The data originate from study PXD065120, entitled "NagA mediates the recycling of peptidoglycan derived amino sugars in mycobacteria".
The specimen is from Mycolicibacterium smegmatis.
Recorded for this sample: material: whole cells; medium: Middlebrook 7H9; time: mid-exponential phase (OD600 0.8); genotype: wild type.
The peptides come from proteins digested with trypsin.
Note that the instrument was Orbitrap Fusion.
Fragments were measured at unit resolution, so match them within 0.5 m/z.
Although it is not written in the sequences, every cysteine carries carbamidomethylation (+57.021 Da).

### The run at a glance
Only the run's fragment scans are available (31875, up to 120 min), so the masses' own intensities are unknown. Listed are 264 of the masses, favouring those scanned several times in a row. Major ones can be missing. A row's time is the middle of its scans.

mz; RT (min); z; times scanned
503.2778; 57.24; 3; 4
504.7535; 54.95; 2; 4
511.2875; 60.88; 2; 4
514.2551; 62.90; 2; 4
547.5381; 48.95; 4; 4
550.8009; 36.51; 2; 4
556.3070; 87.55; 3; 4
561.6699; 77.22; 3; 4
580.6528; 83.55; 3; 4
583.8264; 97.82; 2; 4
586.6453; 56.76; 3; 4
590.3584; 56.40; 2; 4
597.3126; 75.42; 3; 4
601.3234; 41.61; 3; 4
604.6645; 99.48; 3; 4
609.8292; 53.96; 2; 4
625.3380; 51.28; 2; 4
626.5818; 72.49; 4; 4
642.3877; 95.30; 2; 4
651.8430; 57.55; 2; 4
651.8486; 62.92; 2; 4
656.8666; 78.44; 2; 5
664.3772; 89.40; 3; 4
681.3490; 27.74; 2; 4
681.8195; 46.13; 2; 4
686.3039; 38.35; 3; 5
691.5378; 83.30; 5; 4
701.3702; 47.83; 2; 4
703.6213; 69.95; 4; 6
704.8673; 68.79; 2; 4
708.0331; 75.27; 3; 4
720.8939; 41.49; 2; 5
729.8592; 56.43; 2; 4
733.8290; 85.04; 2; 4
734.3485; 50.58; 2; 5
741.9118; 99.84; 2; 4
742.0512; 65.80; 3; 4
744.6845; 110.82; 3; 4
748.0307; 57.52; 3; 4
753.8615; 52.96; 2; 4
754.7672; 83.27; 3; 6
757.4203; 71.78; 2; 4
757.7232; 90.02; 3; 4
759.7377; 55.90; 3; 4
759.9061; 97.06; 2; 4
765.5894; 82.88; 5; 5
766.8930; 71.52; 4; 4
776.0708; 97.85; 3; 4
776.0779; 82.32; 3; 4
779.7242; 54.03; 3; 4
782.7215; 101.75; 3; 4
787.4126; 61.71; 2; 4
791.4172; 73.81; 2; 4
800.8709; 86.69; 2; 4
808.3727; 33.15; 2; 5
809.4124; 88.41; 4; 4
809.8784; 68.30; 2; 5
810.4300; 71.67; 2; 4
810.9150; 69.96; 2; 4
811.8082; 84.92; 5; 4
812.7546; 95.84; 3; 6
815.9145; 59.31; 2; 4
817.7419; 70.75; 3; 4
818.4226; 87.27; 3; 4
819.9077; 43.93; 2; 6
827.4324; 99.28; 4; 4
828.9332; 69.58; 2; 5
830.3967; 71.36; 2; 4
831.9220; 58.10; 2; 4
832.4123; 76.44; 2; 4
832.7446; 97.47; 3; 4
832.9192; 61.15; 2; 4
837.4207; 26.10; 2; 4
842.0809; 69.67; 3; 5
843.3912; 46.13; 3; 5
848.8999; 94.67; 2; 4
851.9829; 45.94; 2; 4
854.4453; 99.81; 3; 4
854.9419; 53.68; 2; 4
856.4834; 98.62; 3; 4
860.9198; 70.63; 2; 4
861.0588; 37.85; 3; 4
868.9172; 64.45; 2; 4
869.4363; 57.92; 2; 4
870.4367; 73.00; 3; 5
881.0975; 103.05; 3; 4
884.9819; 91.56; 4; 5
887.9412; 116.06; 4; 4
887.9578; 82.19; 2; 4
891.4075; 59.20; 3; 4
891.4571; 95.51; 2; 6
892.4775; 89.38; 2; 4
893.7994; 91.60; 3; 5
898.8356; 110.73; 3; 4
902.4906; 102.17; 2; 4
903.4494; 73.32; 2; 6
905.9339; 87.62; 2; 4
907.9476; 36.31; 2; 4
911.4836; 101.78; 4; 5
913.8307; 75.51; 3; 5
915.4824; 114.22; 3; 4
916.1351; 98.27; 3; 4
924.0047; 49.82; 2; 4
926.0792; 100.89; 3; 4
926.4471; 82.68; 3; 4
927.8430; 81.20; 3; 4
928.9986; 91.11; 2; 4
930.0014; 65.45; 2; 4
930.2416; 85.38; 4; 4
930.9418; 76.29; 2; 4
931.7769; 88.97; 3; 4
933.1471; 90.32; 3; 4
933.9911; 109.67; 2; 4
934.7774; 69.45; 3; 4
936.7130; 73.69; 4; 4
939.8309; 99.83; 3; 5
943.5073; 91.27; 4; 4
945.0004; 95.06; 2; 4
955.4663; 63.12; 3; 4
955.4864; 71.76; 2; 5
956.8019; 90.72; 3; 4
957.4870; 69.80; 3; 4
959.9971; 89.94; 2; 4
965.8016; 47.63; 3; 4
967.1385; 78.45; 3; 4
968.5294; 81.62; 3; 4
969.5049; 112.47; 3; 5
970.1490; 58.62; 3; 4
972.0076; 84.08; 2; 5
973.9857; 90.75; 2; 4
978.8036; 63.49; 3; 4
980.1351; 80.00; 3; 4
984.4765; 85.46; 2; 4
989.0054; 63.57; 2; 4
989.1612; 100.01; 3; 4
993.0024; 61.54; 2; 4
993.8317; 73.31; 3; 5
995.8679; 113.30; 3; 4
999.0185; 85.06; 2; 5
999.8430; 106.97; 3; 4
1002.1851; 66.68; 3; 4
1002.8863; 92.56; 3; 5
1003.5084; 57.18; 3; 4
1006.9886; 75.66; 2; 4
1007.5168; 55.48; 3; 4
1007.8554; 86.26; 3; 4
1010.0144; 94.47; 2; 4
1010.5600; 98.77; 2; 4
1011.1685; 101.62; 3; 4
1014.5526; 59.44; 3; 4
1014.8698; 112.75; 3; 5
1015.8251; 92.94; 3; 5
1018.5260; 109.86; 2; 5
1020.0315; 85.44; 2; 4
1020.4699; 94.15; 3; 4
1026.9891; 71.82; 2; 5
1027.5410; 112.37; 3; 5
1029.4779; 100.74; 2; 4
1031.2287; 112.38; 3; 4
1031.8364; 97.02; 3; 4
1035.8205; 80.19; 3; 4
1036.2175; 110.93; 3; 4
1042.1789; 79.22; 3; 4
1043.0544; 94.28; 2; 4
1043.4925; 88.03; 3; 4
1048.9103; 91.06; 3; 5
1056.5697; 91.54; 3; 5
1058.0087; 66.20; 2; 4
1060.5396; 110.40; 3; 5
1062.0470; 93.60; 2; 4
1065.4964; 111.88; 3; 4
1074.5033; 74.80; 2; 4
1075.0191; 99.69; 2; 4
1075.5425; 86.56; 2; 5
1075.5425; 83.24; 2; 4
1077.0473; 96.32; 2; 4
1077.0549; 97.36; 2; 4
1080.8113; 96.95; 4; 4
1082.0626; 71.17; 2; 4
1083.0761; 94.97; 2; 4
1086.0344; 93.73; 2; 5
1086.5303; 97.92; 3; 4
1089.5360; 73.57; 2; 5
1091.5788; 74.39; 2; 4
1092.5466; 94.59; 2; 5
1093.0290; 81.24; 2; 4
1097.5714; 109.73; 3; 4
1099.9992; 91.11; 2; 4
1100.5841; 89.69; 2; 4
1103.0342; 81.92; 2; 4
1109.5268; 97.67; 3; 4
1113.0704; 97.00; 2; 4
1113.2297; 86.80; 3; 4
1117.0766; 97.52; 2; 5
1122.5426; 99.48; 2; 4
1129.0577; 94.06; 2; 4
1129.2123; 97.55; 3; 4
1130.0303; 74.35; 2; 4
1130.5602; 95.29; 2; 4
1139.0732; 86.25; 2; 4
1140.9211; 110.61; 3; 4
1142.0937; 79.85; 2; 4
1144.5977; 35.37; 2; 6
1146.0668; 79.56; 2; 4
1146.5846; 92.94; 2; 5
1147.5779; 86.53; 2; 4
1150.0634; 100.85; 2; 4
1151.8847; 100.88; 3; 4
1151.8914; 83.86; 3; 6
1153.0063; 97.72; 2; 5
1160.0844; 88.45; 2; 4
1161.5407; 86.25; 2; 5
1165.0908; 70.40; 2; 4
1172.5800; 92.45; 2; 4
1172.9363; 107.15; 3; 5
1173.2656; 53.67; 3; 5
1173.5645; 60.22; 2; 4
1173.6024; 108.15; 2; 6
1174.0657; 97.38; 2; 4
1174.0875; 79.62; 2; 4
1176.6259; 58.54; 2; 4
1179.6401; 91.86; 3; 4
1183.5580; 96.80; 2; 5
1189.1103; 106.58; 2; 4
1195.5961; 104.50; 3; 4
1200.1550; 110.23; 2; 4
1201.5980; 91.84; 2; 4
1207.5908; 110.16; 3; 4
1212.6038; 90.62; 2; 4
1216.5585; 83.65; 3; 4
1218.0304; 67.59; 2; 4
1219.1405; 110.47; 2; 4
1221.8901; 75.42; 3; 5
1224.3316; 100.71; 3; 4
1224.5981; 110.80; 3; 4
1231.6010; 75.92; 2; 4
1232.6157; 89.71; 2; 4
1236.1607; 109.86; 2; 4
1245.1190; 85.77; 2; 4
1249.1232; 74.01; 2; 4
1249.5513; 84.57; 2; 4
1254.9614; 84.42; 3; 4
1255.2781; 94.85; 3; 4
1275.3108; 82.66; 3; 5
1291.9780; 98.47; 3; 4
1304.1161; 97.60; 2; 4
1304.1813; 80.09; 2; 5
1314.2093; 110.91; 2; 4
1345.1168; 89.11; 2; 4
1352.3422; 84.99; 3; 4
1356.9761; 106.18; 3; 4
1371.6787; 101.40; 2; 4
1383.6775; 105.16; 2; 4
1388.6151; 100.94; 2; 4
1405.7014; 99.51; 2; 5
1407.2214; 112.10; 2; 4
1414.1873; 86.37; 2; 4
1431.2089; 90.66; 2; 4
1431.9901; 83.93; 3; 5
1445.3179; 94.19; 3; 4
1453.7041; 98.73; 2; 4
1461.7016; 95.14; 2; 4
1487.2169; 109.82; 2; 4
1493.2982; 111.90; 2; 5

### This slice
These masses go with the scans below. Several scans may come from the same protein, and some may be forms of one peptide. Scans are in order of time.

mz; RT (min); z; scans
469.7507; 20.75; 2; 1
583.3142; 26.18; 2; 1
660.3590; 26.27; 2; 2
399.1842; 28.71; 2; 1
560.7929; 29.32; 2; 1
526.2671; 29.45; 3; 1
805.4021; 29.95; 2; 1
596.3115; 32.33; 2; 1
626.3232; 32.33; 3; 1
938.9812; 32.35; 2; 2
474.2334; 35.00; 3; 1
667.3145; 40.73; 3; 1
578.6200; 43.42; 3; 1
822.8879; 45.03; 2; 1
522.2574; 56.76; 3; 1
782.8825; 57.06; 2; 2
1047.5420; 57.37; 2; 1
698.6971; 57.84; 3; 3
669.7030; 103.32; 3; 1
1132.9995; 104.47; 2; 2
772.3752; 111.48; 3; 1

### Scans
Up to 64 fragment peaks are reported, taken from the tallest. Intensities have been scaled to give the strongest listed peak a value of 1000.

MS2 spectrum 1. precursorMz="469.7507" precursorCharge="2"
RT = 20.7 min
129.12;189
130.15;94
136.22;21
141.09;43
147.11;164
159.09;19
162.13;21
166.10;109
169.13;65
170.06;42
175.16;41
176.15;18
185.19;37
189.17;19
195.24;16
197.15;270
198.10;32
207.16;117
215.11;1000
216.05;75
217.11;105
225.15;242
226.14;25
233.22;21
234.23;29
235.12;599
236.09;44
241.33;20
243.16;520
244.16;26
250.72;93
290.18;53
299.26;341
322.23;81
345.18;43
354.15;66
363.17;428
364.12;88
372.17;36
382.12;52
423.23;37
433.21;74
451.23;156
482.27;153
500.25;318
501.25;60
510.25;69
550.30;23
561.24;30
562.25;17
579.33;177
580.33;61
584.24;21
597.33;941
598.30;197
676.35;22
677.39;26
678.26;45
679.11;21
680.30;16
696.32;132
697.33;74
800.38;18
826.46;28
Shortlist:
1. ELVPHSEK: 0.99
Annotation: [(147.11, "y(1)"), (363.17, "y(3)"), (500.25, "y(4)"), (250.72, "y(4)²⁺"), (597.33, "y(5)"), (299.26, "y(5)²⁺"), (696.32, "y(6)"), (243.16, "b(2)"), (129.12, "y(1)-H2O"), (345.18, "y(3)-H2O"), (482.27, "y(4)-H2O"), (579.33, "y(5)-H2O"), (678.26, "y(6)-H2O"), (225.15, "b(2)-H2O"), (215.11, "a(2)"), (364.12, "y(3) 13C"), (501.25, "y(4) 13C"), (598.30, "y(5) 13C"), (679.11, "y(6)-H2O 13C"), (697.33, "y(6) 13C")]

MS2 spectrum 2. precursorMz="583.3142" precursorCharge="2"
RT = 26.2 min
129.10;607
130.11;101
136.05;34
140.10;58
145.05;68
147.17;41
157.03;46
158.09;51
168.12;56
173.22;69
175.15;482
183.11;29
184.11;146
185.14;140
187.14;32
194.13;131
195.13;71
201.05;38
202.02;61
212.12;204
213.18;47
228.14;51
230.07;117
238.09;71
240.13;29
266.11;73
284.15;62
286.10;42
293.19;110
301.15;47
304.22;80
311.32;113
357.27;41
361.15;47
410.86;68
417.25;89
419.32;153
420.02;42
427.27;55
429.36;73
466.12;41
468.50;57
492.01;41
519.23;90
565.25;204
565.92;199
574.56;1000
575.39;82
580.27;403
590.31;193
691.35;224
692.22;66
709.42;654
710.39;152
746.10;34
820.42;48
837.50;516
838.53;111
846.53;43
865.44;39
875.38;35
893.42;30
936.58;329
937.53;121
Shortlist:
1. QTVKEYIER: 0.99
Annotation: [(175.15, "y(1)"), (304.22, "y(2)"), (417.25, "y(3)"), (580.27, "y(4)"), (709.42, "y(5)"), (837.50, "y(6)"), (419.32, "y(6)²⁺"), (936.58, "y(7)"), (519.23, "y(8)²⁺"), (230.07, "b(2)"), (158.09, "y(1)-NH3"), (286.10, "y(2)-H2O"), (691.35, "y(5)-H2O"), (820.42, "y(6)-NH3"), (212.12, "b(2)-H2O"), (311.32, "b(3)-H2O"), (301.15, "a(3)"), (429.36, "a(4)"), (574.56, "p-H2O²⁺"), (136.05, "immonium Y"), (692.22, "y(5)-H2O 13C"), (710.39, "y(5) 13C"), (838.53, "y(6) 13C"), (937.53, "y(7) 13C")]

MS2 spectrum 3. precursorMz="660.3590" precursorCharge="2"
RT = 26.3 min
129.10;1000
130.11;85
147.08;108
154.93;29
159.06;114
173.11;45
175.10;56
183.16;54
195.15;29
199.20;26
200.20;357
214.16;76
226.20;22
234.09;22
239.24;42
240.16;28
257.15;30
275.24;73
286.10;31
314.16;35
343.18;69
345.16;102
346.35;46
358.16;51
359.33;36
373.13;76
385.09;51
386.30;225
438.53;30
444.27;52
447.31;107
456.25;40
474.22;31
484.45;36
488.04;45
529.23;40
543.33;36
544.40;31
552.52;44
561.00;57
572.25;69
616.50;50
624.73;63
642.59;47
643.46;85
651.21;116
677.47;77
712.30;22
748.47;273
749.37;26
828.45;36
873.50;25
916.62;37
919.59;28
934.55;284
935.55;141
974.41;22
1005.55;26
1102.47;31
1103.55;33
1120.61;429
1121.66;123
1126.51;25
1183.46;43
Shortlist:
1. AKWWATETAKK: 0.99
Annotation: [(147.08, "y(1)"), (275.24, "y(2)"), (447.31, "y(4)"), (677.47, "y(6)"), (748.47, "y(7)"), (934.55, "y(8)"), (1120.61, "y(9)"), (561.00, "y(9)²⁺"), (200.20, "b(2)"), (386.30, "b(3)"), (572.25, "b(4)"), (643.46, "b(5)"), (873.50, "b(7)"), (974.41, "b(8)"), (129.10, "y(1)-H2O"), (257.15, "y(2)-H2O"), (916.62, "y(8)-H2O"), (1103.55, "y(9)-NH3"), (183.16, "b(2)-NH3"), (651.21, "p-H2O²⁺"), (159.06, "immonium W"), (749.37, "y(7) 13C"), (935.55, "y(8) 13C"), (1121.66, "y(9) 13C")]

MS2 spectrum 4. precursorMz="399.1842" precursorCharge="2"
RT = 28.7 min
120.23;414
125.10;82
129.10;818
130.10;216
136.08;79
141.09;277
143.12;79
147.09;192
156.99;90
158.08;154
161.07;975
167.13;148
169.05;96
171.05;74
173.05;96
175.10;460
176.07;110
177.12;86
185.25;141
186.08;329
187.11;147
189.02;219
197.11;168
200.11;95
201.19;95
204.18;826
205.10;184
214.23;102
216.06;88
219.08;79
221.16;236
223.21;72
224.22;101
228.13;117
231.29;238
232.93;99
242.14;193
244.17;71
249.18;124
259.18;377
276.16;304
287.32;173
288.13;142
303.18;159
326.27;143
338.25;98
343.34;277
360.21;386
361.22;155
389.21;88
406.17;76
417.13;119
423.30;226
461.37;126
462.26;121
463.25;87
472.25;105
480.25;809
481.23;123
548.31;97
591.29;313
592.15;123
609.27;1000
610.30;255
Shortlist:
1. GMEGFTR: 0.99
Annotation: [(175.10, "y(1)"), (276.16, "y(2)"), (423.30, "y(3)"), (480.25, "y(4)"), (609.27, "y(5)"), (189.02, "b(2)"), (158.08, "y(1)-NH3"), (406.17, "y(3)-NH3"), (171.05, "b(2)-H2O"), (161.07, "a(2)"), (120.23, "immonium F"), (481.23, "y(4) 13C"), (610.30, "y(5) 13C")]

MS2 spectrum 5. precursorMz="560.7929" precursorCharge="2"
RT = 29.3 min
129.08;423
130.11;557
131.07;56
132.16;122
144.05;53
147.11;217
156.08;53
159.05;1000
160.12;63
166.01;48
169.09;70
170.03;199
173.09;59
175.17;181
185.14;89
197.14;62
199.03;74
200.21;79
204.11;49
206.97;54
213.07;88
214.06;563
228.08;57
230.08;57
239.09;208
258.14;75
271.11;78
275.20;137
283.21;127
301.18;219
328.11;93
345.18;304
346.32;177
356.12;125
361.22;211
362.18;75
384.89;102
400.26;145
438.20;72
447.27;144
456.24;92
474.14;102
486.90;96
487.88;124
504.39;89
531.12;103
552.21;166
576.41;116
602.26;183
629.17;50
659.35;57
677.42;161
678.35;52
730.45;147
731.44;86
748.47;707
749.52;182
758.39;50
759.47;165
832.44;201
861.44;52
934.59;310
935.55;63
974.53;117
Against scan 3, this peptide measures about 199.13 Da lighter. The peaks in common include that scan's y(1), y(2), y(4), y(6), y(7) and y(8).
Shortlist:
1. WWATETAKK: 0.99
Annotation: [(147.11, "y(1)"), (275.20, "y(2)"), (346.32, "y(3)"), (447.27, "y(4)"), (576.41, "y(5)"), (677.42, "y(6)"), (748.47, "y(7)"), (934.59, "y(8)"), (974.53, "b(8)"), (487.88, "b(8)²⁺"), (129.08, "y(1)-H2O"), (130.11, "y(1)-NH3"), (258.14, "y(2)-NH3"), (659.35, "y(6)-H2O"), (730.45, "y(7)-H2O"), (758.39, "b(6)-NH3"), (345.18, "a(2)"), (678.35, "y(6) 13C"), (749.52, "y(7) 13C"), (935.55, "y(8) 13C")]

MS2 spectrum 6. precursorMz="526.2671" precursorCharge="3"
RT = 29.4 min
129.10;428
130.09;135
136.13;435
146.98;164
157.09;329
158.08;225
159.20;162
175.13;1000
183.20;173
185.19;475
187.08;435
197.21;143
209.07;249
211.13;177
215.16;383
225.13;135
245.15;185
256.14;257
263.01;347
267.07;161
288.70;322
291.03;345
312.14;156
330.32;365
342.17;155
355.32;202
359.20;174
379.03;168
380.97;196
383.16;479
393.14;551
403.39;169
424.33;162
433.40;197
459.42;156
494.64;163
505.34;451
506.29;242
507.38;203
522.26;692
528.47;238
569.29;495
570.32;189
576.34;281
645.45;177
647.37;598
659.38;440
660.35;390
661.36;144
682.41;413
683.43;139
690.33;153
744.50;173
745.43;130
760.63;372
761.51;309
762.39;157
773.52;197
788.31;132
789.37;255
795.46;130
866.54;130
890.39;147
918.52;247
Shortlist:
1. RLIYNEEHEAFR: 0.99
Annotation: [(175.13, "y(1)"), (393.14, "y(3)"), (197.21, "y(3)²⁺"), (522.26, "y(4)"), (659.38, "y(5)"), (330.32, "y(5)²⁺"), (788.31, "y(6)"), (459.42, "y(7)²⁺"), (383.16, "b(3)"), (789.37, "b(6)"), (918.52, "b(7)"), (528.47, "b(8)²⁺"), (157.09, "y(1)-H2O"), (645.45, "y(10)-H2O²⁺"), (129.10, "a(1)"), (355.32, "a(3)"), (136.13, "immonium Y")]

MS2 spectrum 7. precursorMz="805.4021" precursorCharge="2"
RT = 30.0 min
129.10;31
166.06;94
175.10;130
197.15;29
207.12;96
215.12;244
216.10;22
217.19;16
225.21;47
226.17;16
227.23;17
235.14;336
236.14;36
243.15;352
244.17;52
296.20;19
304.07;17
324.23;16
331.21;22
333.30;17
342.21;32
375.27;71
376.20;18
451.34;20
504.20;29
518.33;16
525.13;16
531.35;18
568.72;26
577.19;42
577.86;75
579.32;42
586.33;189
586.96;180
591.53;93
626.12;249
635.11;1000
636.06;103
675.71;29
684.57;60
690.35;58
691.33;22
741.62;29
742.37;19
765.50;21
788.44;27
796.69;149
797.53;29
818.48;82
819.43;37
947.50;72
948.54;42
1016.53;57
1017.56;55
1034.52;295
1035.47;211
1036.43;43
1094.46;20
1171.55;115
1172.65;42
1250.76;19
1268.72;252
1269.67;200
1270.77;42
Against scan 1, the neutral mass is about 671.30 Da heavier. The peaks in common include scan 1's b(2). Shifted by that mass, divided by the ion's charge: scan 1's y(1) to 818.48 (y(6) here), y(3) to 1034.52 (y(8) here), y(4) to 1171.55 (y(9) here), y(4)²⁺ to 586.33 (y(9)²⁺ here), y(5) to 1268.72 (y(10) here).
Shortlist:
1. ELVPHSEKWEAER: 0.99
Annotation: [(175.10, "y(1)"), (375.27, "y(3)"), (504.20, "y(4)"), (690.35, "y(5)"), (818.48, "y(6)"), (947.50, "y(7)"), (1034.52, "y(8)"), (1171.55, "y(9)"), (586.33, "y(9)²⁺"), (1268.72, "y(10)"), (635.11, "y(10)²⁺"), (684.57, "y(11)²⁺"), (243.15, "b(2)"), (342.21, "b(3)"), (1016.53, "y(8)-H2O"), (626.12, "y(10)-H2O²⁺"), (225.21, "b(2)-H2O"), (324.23, "b(3)-H2O"), (215.12, "a(2)"), (796.69, "p-H2O²⁺"), (376.20, "y(3) 13C"), (691.33, "y(5) 13C"), (819.43, "y(6) 13C"), (948.54, "y(7) 13C"), (1035.47, "y(8) 13C"), (1172.65, "y(9) 13C"), (1269.67, "y(10) 13C")]

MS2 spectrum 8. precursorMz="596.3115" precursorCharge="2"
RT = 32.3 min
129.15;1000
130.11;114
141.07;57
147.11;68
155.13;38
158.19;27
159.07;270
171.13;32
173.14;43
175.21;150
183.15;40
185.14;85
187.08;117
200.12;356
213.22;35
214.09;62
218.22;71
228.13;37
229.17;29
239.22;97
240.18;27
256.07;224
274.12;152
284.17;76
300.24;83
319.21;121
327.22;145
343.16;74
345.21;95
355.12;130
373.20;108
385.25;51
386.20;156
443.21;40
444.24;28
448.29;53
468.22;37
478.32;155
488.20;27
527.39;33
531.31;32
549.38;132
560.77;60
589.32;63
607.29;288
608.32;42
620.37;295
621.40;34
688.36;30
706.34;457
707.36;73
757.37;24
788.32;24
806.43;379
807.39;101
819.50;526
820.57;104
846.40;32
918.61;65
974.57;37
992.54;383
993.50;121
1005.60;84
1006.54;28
Against scan 3, the neutral mass is about 128.10 Da lighter. Shared peaks include that scan's b(2), b(3) and y(1). Moved by the same mass: that scan's y(4) to 319.21 (y(3) here), y(6) to 549.38 (y(5) here), y(7) to 620.37 (y(6) here), y(8) to 806.43 (y(7) here), y(9) to 992.54 (y(8) here).
Shortlist:
1. AKWWATETAK: 0.99
Annotation: [(147.11, "y(1)"), (218.22, "y(2)"), (319.21, "y(3)"), (448.29, "y(4)"), (549.38, "y(5)"), (620.37, "y(6)"), (806.43, "y(7)"), (992.54, "y(8)"), (560.77, "y(9)²⁺"), (200.12, "b(2)"), (386.20, "b(3)"), (129.15, "y(1)-H2O"), (531.31, "y(5)-H2O"), (183.15, "b(2)-NH3"), (159.07, "immonium W"), (621.40, "y(6) 13C"), (807.39, "y(7) 13C"), (993.50, "y(8) 13C")]

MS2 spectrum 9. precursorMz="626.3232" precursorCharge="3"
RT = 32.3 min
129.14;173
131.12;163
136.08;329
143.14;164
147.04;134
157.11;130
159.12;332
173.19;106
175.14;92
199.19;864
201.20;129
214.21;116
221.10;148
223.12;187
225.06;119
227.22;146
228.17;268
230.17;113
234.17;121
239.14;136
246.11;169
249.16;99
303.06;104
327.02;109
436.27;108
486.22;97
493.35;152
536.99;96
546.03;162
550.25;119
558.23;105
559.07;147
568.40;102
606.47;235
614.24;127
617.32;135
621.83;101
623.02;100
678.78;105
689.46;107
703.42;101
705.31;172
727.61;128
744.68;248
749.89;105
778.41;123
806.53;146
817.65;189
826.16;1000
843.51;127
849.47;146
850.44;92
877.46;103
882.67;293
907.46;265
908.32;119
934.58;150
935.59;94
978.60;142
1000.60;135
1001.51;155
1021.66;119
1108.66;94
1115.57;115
Shortlist:
1. LIYNEEHEAFRQTVK: 0.99
Annotation: [(147.04, "y(1)"), (246.11, "y(2)"), (778.41, "y(6)"), (849.47, "y(7)"), (978.60, "y(8)"), (1115.57, "y(9)"), (558.23, "y(9)²⁺"), (744.68, "y(12)²⁺"), (826.16, "y(13)²⁺"), (882.67, "y(14)²⁺"), (227.22, "b(2)"), (550.25, "b(9)²⁺"), (129.14, "y(1)-H2O"), (228.17, "y(2)-H2O"), (486.22, "b(4)-H2O"), (199.19, "a(2)"), (136.08, "immonium Y"), (850.44, "y(7) 13C")]

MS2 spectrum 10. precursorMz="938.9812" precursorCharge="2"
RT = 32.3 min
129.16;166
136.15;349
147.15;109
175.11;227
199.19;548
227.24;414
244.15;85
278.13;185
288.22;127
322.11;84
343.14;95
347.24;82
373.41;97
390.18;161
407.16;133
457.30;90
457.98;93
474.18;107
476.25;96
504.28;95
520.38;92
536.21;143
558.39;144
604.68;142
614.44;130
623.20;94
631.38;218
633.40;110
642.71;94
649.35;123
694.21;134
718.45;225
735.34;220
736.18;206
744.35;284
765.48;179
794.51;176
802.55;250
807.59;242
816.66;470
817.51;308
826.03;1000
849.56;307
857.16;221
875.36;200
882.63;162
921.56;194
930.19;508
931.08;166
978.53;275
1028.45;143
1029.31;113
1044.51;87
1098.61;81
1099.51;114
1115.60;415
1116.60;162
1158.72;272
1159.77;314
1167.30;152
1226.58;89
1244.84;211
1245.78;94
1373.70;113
The same neutral mass as scan 9, at another charge and at about the same time. The peaks in common include scan 9's b(2), y(1), y(7), y(8), y(9), y(9)²⁺, y(13)²⁺ and y(14)²⁺.
Shortlist:
1. LIYNEEHEAFRQTVK: 0.99
Annotation: [(147.15, "y(1)"), (347.24, "y(3)"), (631.38, "y(5)"), (849.56, "y(7)"), (978.53, "y(8)"), (1115.60, "y(9)"), (558.39, "y(9)²⁺"), (1373.70, "y(11)"), (826.03, "y(13)²⁺"), (882.63, "y(14)²⁺"), (227.24, "b(2)"), (390.18, "b(3)"), (504.28, "b(4)"), (633.40, "b(5)"), (1028.45, "b(8)"), (1099.51, "b(9)"), (816.66, "b(13)²⁺"), (129.16, "y(1)-H2O"), (457.30, "y(4)-H2O"), (1098.61, "y(9)-NH3"), (744.35, "b(6)-H2O"), (199.19, "a(2)"), (476.25, "a(4)"), (930.19, "p-H2O²⁺"), (136.15, "immonium Y"), (1029.31, "b(8) 13C"), (1116.60, "y(9) 13C")]

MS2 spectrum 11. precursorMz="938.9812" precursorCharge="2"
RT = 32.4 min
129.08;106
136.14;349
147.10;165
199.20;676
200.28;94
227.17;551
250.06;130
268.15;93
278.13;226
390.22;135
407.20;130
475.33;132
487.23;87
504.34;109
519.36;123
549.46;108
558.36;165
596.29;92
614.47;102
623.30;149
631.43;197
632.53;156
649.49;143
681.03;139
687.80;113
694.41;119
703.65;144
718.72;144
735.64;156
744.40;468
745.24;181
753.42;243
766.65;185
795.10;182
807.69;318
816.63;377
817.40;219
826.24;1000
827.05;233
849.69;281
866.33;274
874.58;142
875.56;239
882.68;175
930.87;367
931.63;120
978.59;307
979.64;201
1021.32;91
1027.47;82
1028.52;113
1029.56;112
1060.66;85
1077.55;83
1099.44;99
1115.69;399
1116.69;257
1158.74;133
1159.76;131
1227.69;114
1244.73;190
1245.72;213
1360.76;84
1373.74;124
Same precursor as scan 10 and at about the same time. Recurring here: that scan's y(5), y(7), y(8), y(9), y(9)²⁺, y(11), y(13)²⁺ and y(14)²⁺.
Shortlist:
1. LIYNEEHEAFRQTVK: 0.99
Annotation: [(147.10, "y(1)"), (475.33, "y(4)"), (631.43, "y(5)"), (849.69, "y(7)"), (978.59, "y(8)"), (1115.69, "y(9)"), (558.36, "y(9)²⁺"), (1244.73, "y(10)"), (1373.74, "y(11)"), (826.24, "y(13)²⁺"), (882.68, "y(14)²⁺"), (227.17, "b(2)"), (390.22, "b(3)"), (504.34, "b(4)"), (1028.52, "b(8)"), (1099.44, "b(9)"), (816.63, "b(13)²⁺"), (129.08, "y(1)-H2O"), (614.47, "y(5)-NH3"), (1227.69, "y(10)-NH3"), (487.23, "b(4)-NH3"), (199.20, "a(2)"), (744.40, "b(6)-H2O or y(12)²⁺"), (930.87, "p-NH3²⁺"), (136.14, "immonium Y"), (979.64, "y(8) 13C"), (1116.69, "y(9) 13C")]

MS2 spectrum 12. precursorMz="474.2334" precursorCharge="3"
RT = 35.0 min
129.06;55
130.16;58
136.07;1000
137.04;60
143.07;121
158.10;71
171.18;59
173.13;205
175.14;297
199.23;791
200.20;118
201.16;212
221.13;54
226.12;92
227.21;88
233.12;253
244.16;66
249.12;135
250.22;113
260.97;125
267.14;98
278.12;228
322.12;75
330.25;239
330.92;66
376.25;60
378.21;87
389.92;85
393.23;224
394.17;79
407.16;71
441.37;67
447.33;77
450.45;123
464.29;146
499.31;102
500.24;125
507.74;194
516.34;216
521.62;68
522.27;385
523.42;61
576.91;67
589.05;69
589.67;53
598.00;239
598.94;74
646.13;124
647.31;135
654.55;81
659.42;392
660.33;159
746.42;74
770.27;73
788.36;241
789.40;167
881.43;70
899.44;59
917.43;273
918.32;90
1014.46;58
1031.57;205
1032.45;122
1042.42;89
Compared with scan 6, the neutral mass is about 156.10 Da lighter. Shared peaks include that scan's y(1), y(3), y(4), y(5), y(5)²⁺ and y(6).
Shortlist:
1. LIYNEEHEAFR: 0.99
Annotation: [(175.14, "y(1)"), (322.12, "y(2)"), (393.23, "y(3)"), (522.27, "y(4)"), (659.42, "y(5)"), (330.25, "y(5)²⁺"), (788.36, "y(6)"), (917.43, "y(7)"), (1031.57, "y(8)"), (516.34, "y(8)²⁺"), (598.00, "y(9)²⁺"), (654.55, "y(10)²⁺"), (899.44, "b(7)"), (158.10, "y(1)-NH3"), (376.25, "y(3)-NH3"), (1014.46, "y(8)-NH3"), (881.43, "b(7)-H2O"), (441.37, "b(7)-H2O²⁺"), (199.23, "a(2)"), (450.45, "b(7)²⁺ or y(7)-H2O²⁺"), (136.07, "immonium Y"), (394.17, "y(3) 13C"), (523.42, "y(4) 13C"), (660.33, "y(5) 13C"), (918.32, "y(7) 13C"), (1032.45, "y(8) 13C")]

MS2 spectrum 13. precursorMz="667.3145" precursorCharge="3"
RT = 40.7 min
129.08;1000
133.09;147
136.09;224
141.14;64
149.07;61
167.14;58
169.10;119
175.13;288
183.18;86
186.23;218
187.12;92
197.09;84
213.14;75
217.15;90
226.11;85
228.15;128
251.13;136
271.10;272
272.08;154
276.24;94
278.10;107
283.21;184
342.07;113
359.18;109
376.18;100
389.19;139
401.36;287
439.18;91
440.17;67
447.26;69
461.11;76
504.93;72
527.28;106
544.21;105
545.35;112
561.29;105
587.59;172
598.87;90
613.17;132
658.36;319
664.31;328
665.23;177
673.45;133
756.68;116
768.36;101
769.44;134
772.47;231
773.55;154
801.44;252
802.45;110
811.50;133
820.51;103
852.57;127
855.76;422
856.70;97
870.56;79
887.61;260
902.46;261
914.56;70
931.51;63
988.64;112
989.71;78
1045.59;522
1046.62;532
Shortlist:
1. MGLHSQDTSELHFENVR: 0.99
Annotation: [(175.13, "y(1)"), (664.31, "y(5)"), (801.44, "y(6)"), (401.36, "y(6)²⁺"), (914.56, "y(7)"), (439.18, "b(4)"), (769.44, "b(7)"), (870.56, "b(8)"), (544.21, "b(10)²⁺"), (665.23, "y(5) 13C"), (802.45, "y(6) 13C")]

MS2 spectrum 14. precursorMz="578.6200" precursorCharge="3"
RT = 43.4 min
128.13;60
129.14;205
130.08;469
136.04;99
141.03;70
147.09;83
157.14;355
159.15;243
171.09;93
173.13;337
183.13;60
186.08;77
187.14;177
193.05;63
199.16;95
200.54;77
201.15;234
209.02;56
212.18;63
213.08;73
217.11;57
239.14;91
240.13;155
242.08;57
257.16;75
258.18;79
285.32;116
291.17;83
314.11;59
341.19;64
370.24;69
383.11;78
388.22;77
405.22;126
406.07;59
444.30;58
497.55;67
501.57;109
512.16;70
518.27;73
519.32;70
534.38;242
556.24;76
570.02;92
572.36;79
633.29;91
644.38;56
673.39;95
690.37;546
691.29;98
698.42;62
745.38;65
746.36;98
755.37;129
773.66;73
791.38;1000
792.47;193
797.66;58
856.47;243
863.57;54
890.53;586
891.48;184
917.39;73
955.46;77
Shortlist:
1. TSAVRDGDDWIINGSK: 0.90
Annotation: [(147.09, "y(1)"), (291.17, "y(3)"), (405.22, "y(4)"), (518.27, "y(5)"), (773.66, "y(14)²⁺"), (258.18, "b(5)²⁺"), (917.39, "b(9)"), (129.14, "y(1)-H2O"), (217.11, "y(2)-NH3"), (388.22, "y(4)-NH3"), (171.09, "b(2)-H2O"), (242.08, "b(3)-H2O"), (341.19, "b(4)-H2O"), (159.15, "immonium W")]

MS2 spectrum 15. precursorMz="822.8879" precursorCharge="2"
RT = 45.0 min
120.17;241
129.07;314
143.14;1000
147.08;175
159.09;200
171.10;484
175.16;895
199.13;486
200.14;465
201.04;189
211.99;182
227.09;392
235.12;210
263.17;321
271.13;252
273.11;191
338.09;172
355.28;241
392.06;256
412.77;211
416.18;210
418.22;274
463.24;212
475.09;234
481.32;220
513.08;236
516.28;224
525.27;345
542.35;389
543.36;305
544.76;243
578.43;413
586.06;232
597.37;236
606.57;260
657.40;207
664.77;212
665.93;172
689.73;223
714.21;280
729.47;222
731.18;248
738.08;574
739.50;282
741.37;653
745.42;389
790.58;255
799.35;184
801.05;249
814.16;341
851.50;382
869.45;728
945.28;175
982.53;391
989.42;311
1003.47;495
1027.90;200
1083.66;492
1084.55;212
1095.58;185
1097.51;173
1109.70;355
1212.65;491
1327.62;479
Shortlist:
1. AVFDETLQYCKDR: 0.99
Annotation: [(175.16, "y(1)"), (418.22, "y(3)"), (578.43, "y(4)"), (741.37, "y(5)"), (869.45, "y(6)"), (982.53, "y(7)"), (1083.66, "y(8)"), (542.35, "y(8)²⁺"), (1212.65, "y(9)"), (1327.62, "y(10)"), (738.08, "y(11)²⁺"), (171.10, "b(2)"), (416.18, "b(4)-NH3"), (143.14, "a(2)"), (814.16, "p-H2O²⁺"), (120.17, "immonium F"), (1084.55, "y(8) 13C")]

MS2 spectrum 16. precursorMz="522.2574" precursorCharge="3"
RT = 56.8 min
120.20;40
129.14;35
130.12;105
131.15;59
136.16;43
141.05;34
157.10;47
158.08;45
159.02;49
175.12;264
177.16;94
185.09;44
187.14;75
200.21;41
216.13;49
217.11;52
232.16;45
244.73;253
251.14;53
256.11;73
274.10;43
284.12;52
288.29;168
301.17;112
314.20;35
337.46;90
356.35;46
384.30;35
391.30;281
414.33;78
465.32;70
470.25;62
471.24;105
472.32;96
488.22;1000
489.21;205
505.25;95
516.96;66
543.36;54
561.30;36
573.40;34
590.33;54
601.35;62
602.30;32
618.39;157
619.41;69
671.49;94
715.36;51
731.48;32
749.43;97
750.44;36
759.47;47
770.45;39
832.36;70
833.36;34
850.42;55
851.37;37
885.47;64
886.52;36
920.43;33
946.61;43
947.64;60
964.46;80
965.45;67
Shortlist:
1. GFYHLMTNLPSER: 0.99
Annotation: [(175.12, "y(1)"), (391.30, "y(3)"), (488.22, "y(4)"), (244.73, "y(4)²⁺"), (601.35, "y(5)"), (301.17, "y(5)²⁺"), (715.36, "y(6)"), (505.25, "b(4)"), (618.39, "b(5)"), (749.43, "b(6)"), (850.42, "b(7)"), (964.46, "b(8)"), (157.10, "y(1)-H2O"), (470.25, "y(4)-H2O"), (471.24, "y(4)-NH3"), (177.16, "a(2)"), (120.20, "immonium F"), (136.16, "immonium Y"), (489.21, "y(4) 13C"), (602.30, "y(5) 13C"), (619.41, "b(5) 13C"), (750.44, "b(6) 13C"), (851.37, "b(7) 13C")]

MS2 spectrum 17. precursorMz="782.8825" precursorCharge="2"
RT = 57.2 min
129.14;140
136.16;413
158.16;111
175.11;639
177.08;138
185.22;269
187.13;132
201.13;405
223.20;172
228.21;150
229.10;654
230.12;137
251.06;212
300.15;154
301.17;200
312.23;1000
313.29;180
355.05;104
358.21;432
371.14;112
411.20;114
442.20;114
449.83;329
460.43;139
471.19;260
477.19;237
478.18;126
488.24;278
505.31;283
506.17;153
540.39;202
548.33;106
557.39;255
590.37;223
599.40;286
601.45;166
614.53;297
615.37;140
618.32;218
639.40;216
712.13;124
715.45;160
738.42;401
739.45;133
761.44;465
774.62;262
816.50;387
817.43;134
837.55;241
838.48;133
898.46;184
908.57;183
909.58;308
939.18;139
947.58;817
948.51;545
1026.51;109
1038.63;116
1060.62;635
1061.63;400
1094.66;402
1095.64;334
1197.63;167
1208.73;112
Same neutral mass as scan 16, at another charge and at about the same time. The peaks in common include that scan's b(4), b(5), y(1), y(4), y(5) and y(6).
Shortlist:
1. GFYHLMTNLPSER: 0.99
Annotation: [(175.11, "y(1)"), (488.24, "y(4)"), (601.45, "y(5)"), (715.45, "y(6)"), (358.21, "y(6)²⁺"), (816.50, "y(7)"), (947.58, "y(8)"), (1060.62, "y(9)"), (1197.63, "y(10)"), (599.40, "y(10)²⁺"), (505.31, "b(4)"), (618.32, "b(5)"), (158.16, "y(1)-NH3"), (187.13, "b(2)-H2O"), (177.08, "a(2)"), (477.19, "a(4)"), (590.37, "a(5)"), (136.16, "immonium Y"), (817.43, "y(7) 13C"), (948.51, "y(8) 13C"), (1061.63, "y(9) 13C")]

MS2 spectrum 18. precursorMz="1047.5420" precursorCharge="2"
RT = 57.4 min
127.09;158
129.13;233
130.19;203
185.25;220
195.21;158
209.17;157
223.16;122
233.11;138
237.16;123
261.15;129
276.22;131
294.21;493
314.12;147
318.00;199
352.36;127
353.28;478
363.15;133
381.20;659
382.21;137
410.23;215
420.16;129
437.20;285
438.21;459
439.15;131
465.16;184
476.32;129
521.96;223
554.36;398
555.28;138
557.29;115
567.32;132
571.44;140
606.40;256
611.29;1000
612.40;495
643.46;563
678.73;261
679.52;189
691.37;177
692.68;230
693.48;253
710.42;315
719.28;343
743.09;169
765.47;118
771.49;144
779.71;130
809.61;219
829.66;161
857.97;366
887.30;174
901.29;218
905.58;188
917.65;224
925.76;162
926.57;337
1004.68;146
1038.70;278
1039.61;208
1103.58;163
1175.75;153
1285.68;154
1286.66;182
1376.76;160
Shortlist:
1. SGVHGPALSLHNDVVGPYFK: 0.99
Annotation: [(294.21, "y(2)"), (554.36, "y(4)"), (611.29, "y(5)"), (710.42, "y(6)"), (809.61, "y(7)"), (1175.75, "y(10)"), (381.20, "b(4)"), (438.21, "b(5)"), (606.40, "b(7)"), (719.28, "b(8)"), (1285.68, "b(13)"), (643.46, "b(13)²⁺"), (129.13, "y(1)-H2O"), (276.22, "y(2)-H2O"), (127.09, "b(2)-H2O"), (363.15, "b(4)-H2O"), (420.16, "b(5)-H2O"), (353.28, "a(4)"), (410.23, "a(5)"), (691.37, "a(8)"), (382.21, "b(4) 13C"), (439.15, "b(5) 13C"), (555.28, "y(4) 13C"), (612.40, "y(5) 13C")]

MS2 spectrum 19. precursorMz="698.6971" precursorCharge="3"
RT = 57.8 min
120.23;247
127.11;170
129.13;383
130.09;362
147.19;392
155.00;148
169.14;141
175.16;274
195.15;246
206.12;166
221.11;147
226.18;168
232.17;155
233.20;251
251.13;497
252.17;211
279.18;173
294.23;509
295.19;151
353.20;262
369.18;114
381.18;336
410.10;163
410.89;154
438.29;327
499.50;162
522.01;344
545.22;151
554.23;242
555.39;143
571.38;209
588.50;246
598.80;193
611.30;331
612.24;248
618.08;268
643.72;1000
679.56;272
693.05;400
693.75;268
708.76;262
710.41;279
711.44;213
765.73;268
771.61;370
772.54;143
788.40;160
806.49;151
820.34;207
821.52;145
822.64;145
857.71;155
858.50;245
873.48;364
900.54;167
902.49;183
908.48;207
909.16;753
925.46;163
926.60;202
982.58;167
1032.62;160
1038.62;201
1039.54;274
Same neutral mass as scan 18, at another charge and at about the same time. The peaks in common include that scan's b(4), b(5), b(13)²⁺, y(2), y(4), y(5) and y(6).
Shortlist:
1. SGVHGPALSLHNDVVGPYFK: 0.99
Annotation: [(147.19, "y(1)"), (294.23, "y(2)"), (554.23, "y(4)"), (611.30, "y(5)"), (710.41, "y(6)"), (588.50, "y(10)²⁺"), (857.71, "y(16)²⁺"), (381.18, "b(4)"), (438.29, "b(5)"), (806.49, "b(9)"), (643.72, "b(13)²⁺"), (129.13, "y(1)-H2O"), (127.11, "b(2)-H2O"), (226.18, "b(3)-H2O"), (788.40, "b(9)-H2O"), (353.20, "a(4) or b(11)³⁺"), (1038.62, "y(9) or b(11)-H2O"), (120.23, "immonium F")]

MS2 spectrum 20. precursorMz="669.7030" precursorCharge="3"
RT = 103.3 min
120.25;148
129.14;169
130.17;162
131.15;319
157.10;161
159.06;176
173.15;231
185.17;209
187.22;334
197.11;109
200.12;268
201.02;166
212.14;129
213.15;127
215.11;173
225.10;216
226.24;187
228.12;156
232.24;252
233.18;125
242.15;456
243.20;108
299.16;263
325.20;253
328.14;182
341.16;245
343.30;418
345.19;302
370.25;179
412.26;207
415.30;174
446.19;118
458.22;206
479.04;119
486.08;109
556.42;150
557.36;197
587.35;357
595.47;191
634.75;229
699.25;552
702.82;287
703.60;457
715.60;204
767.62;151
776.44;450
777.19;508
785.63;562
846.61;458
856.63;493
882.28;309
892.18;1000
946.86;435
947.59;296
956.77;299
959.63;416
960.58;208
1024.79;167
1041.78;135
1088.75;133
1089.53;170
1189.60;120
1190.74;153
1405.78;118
Shortlist:
1. IQTIFGGTTEIMKEIIGR: 0.99
Annotation: [(232.24, "y(2)"), (345.19, "y(3)"), (173.15, "y(3)²⁺"), (458.22, "y(4)"), (587.35, "y(5)"), (715.60, "y(6)"), (846.61, "y(7)"), (959.63, "y(8)"), (1088.75, "y(9)"), (1189.60, "y(10)"), (595.47, "y(10)²⁺"), (776.44, "y(14)²⁺"), (947.59, "y(17)²⁺"), (242.15, "b(2)"), (343.30, "b(3)"), (157.10, "y(1)-H2O"), (215.11, "y(2)-NH3"), (225.10, "b(2)-NH3"), (325.20, "b(3)-H2O"), (120.25, "immonium F"), (960.58, "y(8) 13C")]

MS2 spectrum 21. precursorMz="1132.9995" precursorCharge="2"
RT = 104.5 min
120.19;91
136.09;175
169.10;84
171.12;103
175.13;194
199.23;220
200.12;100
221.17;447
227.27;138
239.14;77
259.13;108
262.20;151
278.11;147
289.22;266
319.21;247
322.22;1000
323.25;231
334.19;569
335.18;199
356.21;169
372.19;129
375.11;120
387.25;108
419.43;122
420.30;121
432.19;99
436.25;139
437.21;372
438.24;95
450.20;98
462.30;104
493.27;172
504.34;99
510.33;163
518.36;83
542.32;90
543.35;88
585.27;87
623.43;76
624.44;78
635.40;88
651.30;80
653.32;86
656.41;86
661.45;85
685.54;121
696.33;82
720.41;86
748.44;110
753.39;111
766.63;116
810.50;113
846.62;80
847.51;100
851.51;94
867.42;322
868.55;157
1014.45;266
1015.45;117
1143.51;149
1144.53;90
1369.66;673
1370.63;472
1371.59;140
Shortlist:
1. YGLIGFNMPEEFGGGGSDDFR: 0.99
Annotation: [(175.13, "y(1)"), (322.22, "y(2)"), (437.21, "y(3)"), (696.33, "y(6)"), (753.39, "y(7)"), (810.50, "y(8)"), (867.42, "y(9)"), (1014.45, "y(10)"), (1143.51, "y(11)"), (1369.66, "y(13)"), (685.54, "y(13)²⁺"), (221.17, "b(2)"), (334.19, "b(3)"), (504.34, "b(5)"), (651.30, "b(6)"), (748.44, "b(7)-NH3"), (623.43, "a(6)"), (120.19, "immonium F"), (438.24, "y(3) 13C"), (868.55, "y(9) 13C"), (1015.45, "y(10) 13C"), (1144.53, "y(11) 13C"), (1370.63, "y(13) 13C")]

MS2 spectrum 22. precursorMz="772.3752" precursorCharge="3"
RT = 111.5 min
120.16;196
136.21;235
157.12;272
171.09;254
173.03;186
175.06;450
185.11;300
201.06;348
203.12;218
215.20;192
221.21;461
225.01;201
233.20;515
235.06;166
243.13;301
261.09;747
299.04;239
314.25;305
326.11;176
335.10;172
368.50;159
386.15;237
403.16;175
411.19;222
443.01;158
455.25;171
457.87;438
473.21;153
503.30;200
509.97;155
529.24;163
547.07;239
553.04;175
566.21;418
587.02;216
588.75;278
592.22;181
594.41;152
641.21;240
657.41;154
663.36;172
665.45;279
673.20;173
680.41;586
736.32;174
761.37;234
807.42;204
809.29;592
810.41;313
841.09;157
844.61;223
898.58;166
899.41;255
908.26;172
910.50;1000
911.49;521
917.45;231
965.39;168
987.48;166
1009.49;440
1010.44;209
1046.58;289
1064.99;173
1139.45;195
Shortlist:
1. FLLAEMETELEVTENYIDR: 0.99
Annotation: [(175.06, "y(1)"), (403.16, "y(3)"), (566.21, "y(4)"), (680.41, "y(5)"), (809.29, "y(6)"), (910.50, "y(7)"), (1009.49, "y(8)"), (261.09, "b(2)"), (386.15, "y(3)-NH3"), (243.13, "b(2)-H2O"), (917.45, "b(8)-H2O"), (233.20, "a(2)"), (810.41, "y(6) 13C"), (911.49, "y(7) 13C"), (1010.44, "y(8) 13C")]

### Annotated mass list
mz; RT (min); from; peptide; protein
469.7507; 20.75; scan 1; ELVPHSEK; Acyl-[acyl-carrier-protein] dehydrogenase MbtN (I7GDP0)
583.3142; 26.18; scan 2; QTVKEYIER; Acyl-[acyl-carrier-protein] dehydrogenase MbtN (I7GDP0)
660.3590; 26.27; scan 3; AKWWATETAKK; Acyl-[acyl-carrier-protein] dehydrogenase MbtN (I7GDP0)
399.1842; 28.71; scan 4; GMEGFTR; Acyl-[acyl-carrier-protein] dehydrogenase MbtN (I7GDP0)
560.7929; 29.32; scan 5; WWATETAKK; Acyl-[acyl-carrier-protein] dehydrogenase MbtN (I7GDP0)
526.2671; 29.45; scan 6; RLIYNEEHEAFR; Acyl-[acyl-carrier-protein] dehydrogenase MbtN (I7GDP0)
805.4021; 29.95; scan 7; ELVPHSEKWEAER; Acyl-[acyl-carrier-protein] dehydrogenase MbtN (I7GDP0)
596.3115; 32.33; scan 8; AKWWATETAK; Acyl-[acyl-carrier-protein] dehydrogenase MbtN (I7GDP0)
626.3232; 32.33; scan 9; LIYNEEHEAFRQTVK; Acyl-[acyl-carrier-protein] dehydrogenase MbtN (I7GDP0)
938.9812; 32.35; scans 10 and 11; LIYNEEHEAFRQTVK; Acyl-[acyl-carrier-protein] dehydrogenase MbtN (I7GDP0)
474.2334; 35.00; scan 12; LIYNEEHEAFR; Acyl-[acyl-carrier-protein] dehydrogenase MbtN (I7GDP0)
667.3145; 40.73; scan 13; MGLHSQDTSELHFENVR; Acyl-[acyl-carrier-protein] dehydrogenase MbtN (I7GDP0)
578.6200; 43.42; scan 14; TSAVRDGDDWIINGSK; Acyl-[acyl-carrier-protein] dehydrogenase MbtN (I7GDP0)
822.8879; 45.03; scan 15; AVFDETLQYCKDR; Acyl-[acyl-carrier-protein] dehydrogenase MbtN (I7GDP0)
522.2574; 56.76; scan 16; GFYHLMTNLPSER; Acyl-[acyl-carrier-protein] dehydrogenase MbtN (I7GDP0)
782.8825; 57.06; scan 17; GFYHLMTNLPSER; Acyl-[acyl-carrier-protein] dehydrogenase MbtN (I7GDP0)
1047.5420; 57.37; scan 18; SGVHGPALSLHNDVVGPYFK; Acyl-[acyl-carrier-protein] dehydrogenase MbtN (I7GDP0)
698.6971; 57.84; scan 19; SGVHGPALSLHNDVVGPYFK; Acyl-[acyl-carrier-protein] dehydrogenase MbtN (I7GDP0)
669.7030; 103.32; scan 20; IQTIFGGTTEIMKEIIGR; Acyl-[acyl-carrier-protein] dehydrogenase MbtN (I7GDP0)
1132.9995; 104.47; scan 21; YGLIGFNMPEEFGGGGSDDFR; Acyl-[acyl-carrier-protein] dehydrogenase MbtN (I7GDP0)
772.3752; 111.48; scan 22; FLLAEMETELEVTENYIDR; Acyl-[acyl-carrier-protein] dehydrogenase MbtN (I7GDP0)

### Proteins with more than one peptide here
- Scans 1, 2, 3, 4, 5, 6, 7, 8, 9, 10, 11, 12, 13, 14, 15, 16, 17, 18, 19, 20, 21 and 22: 18 peptides of Acyl-[acyl-carrier-protein] dehydrogenase MbtN (MSMEI_5062, I7GDP0). These scans cover residues 3-36, 49-69, 81-100, 140-155, 190-196, 203-219, 232-244, 257-269, 284-302, 320-330 and 359-376 of its 380 residues.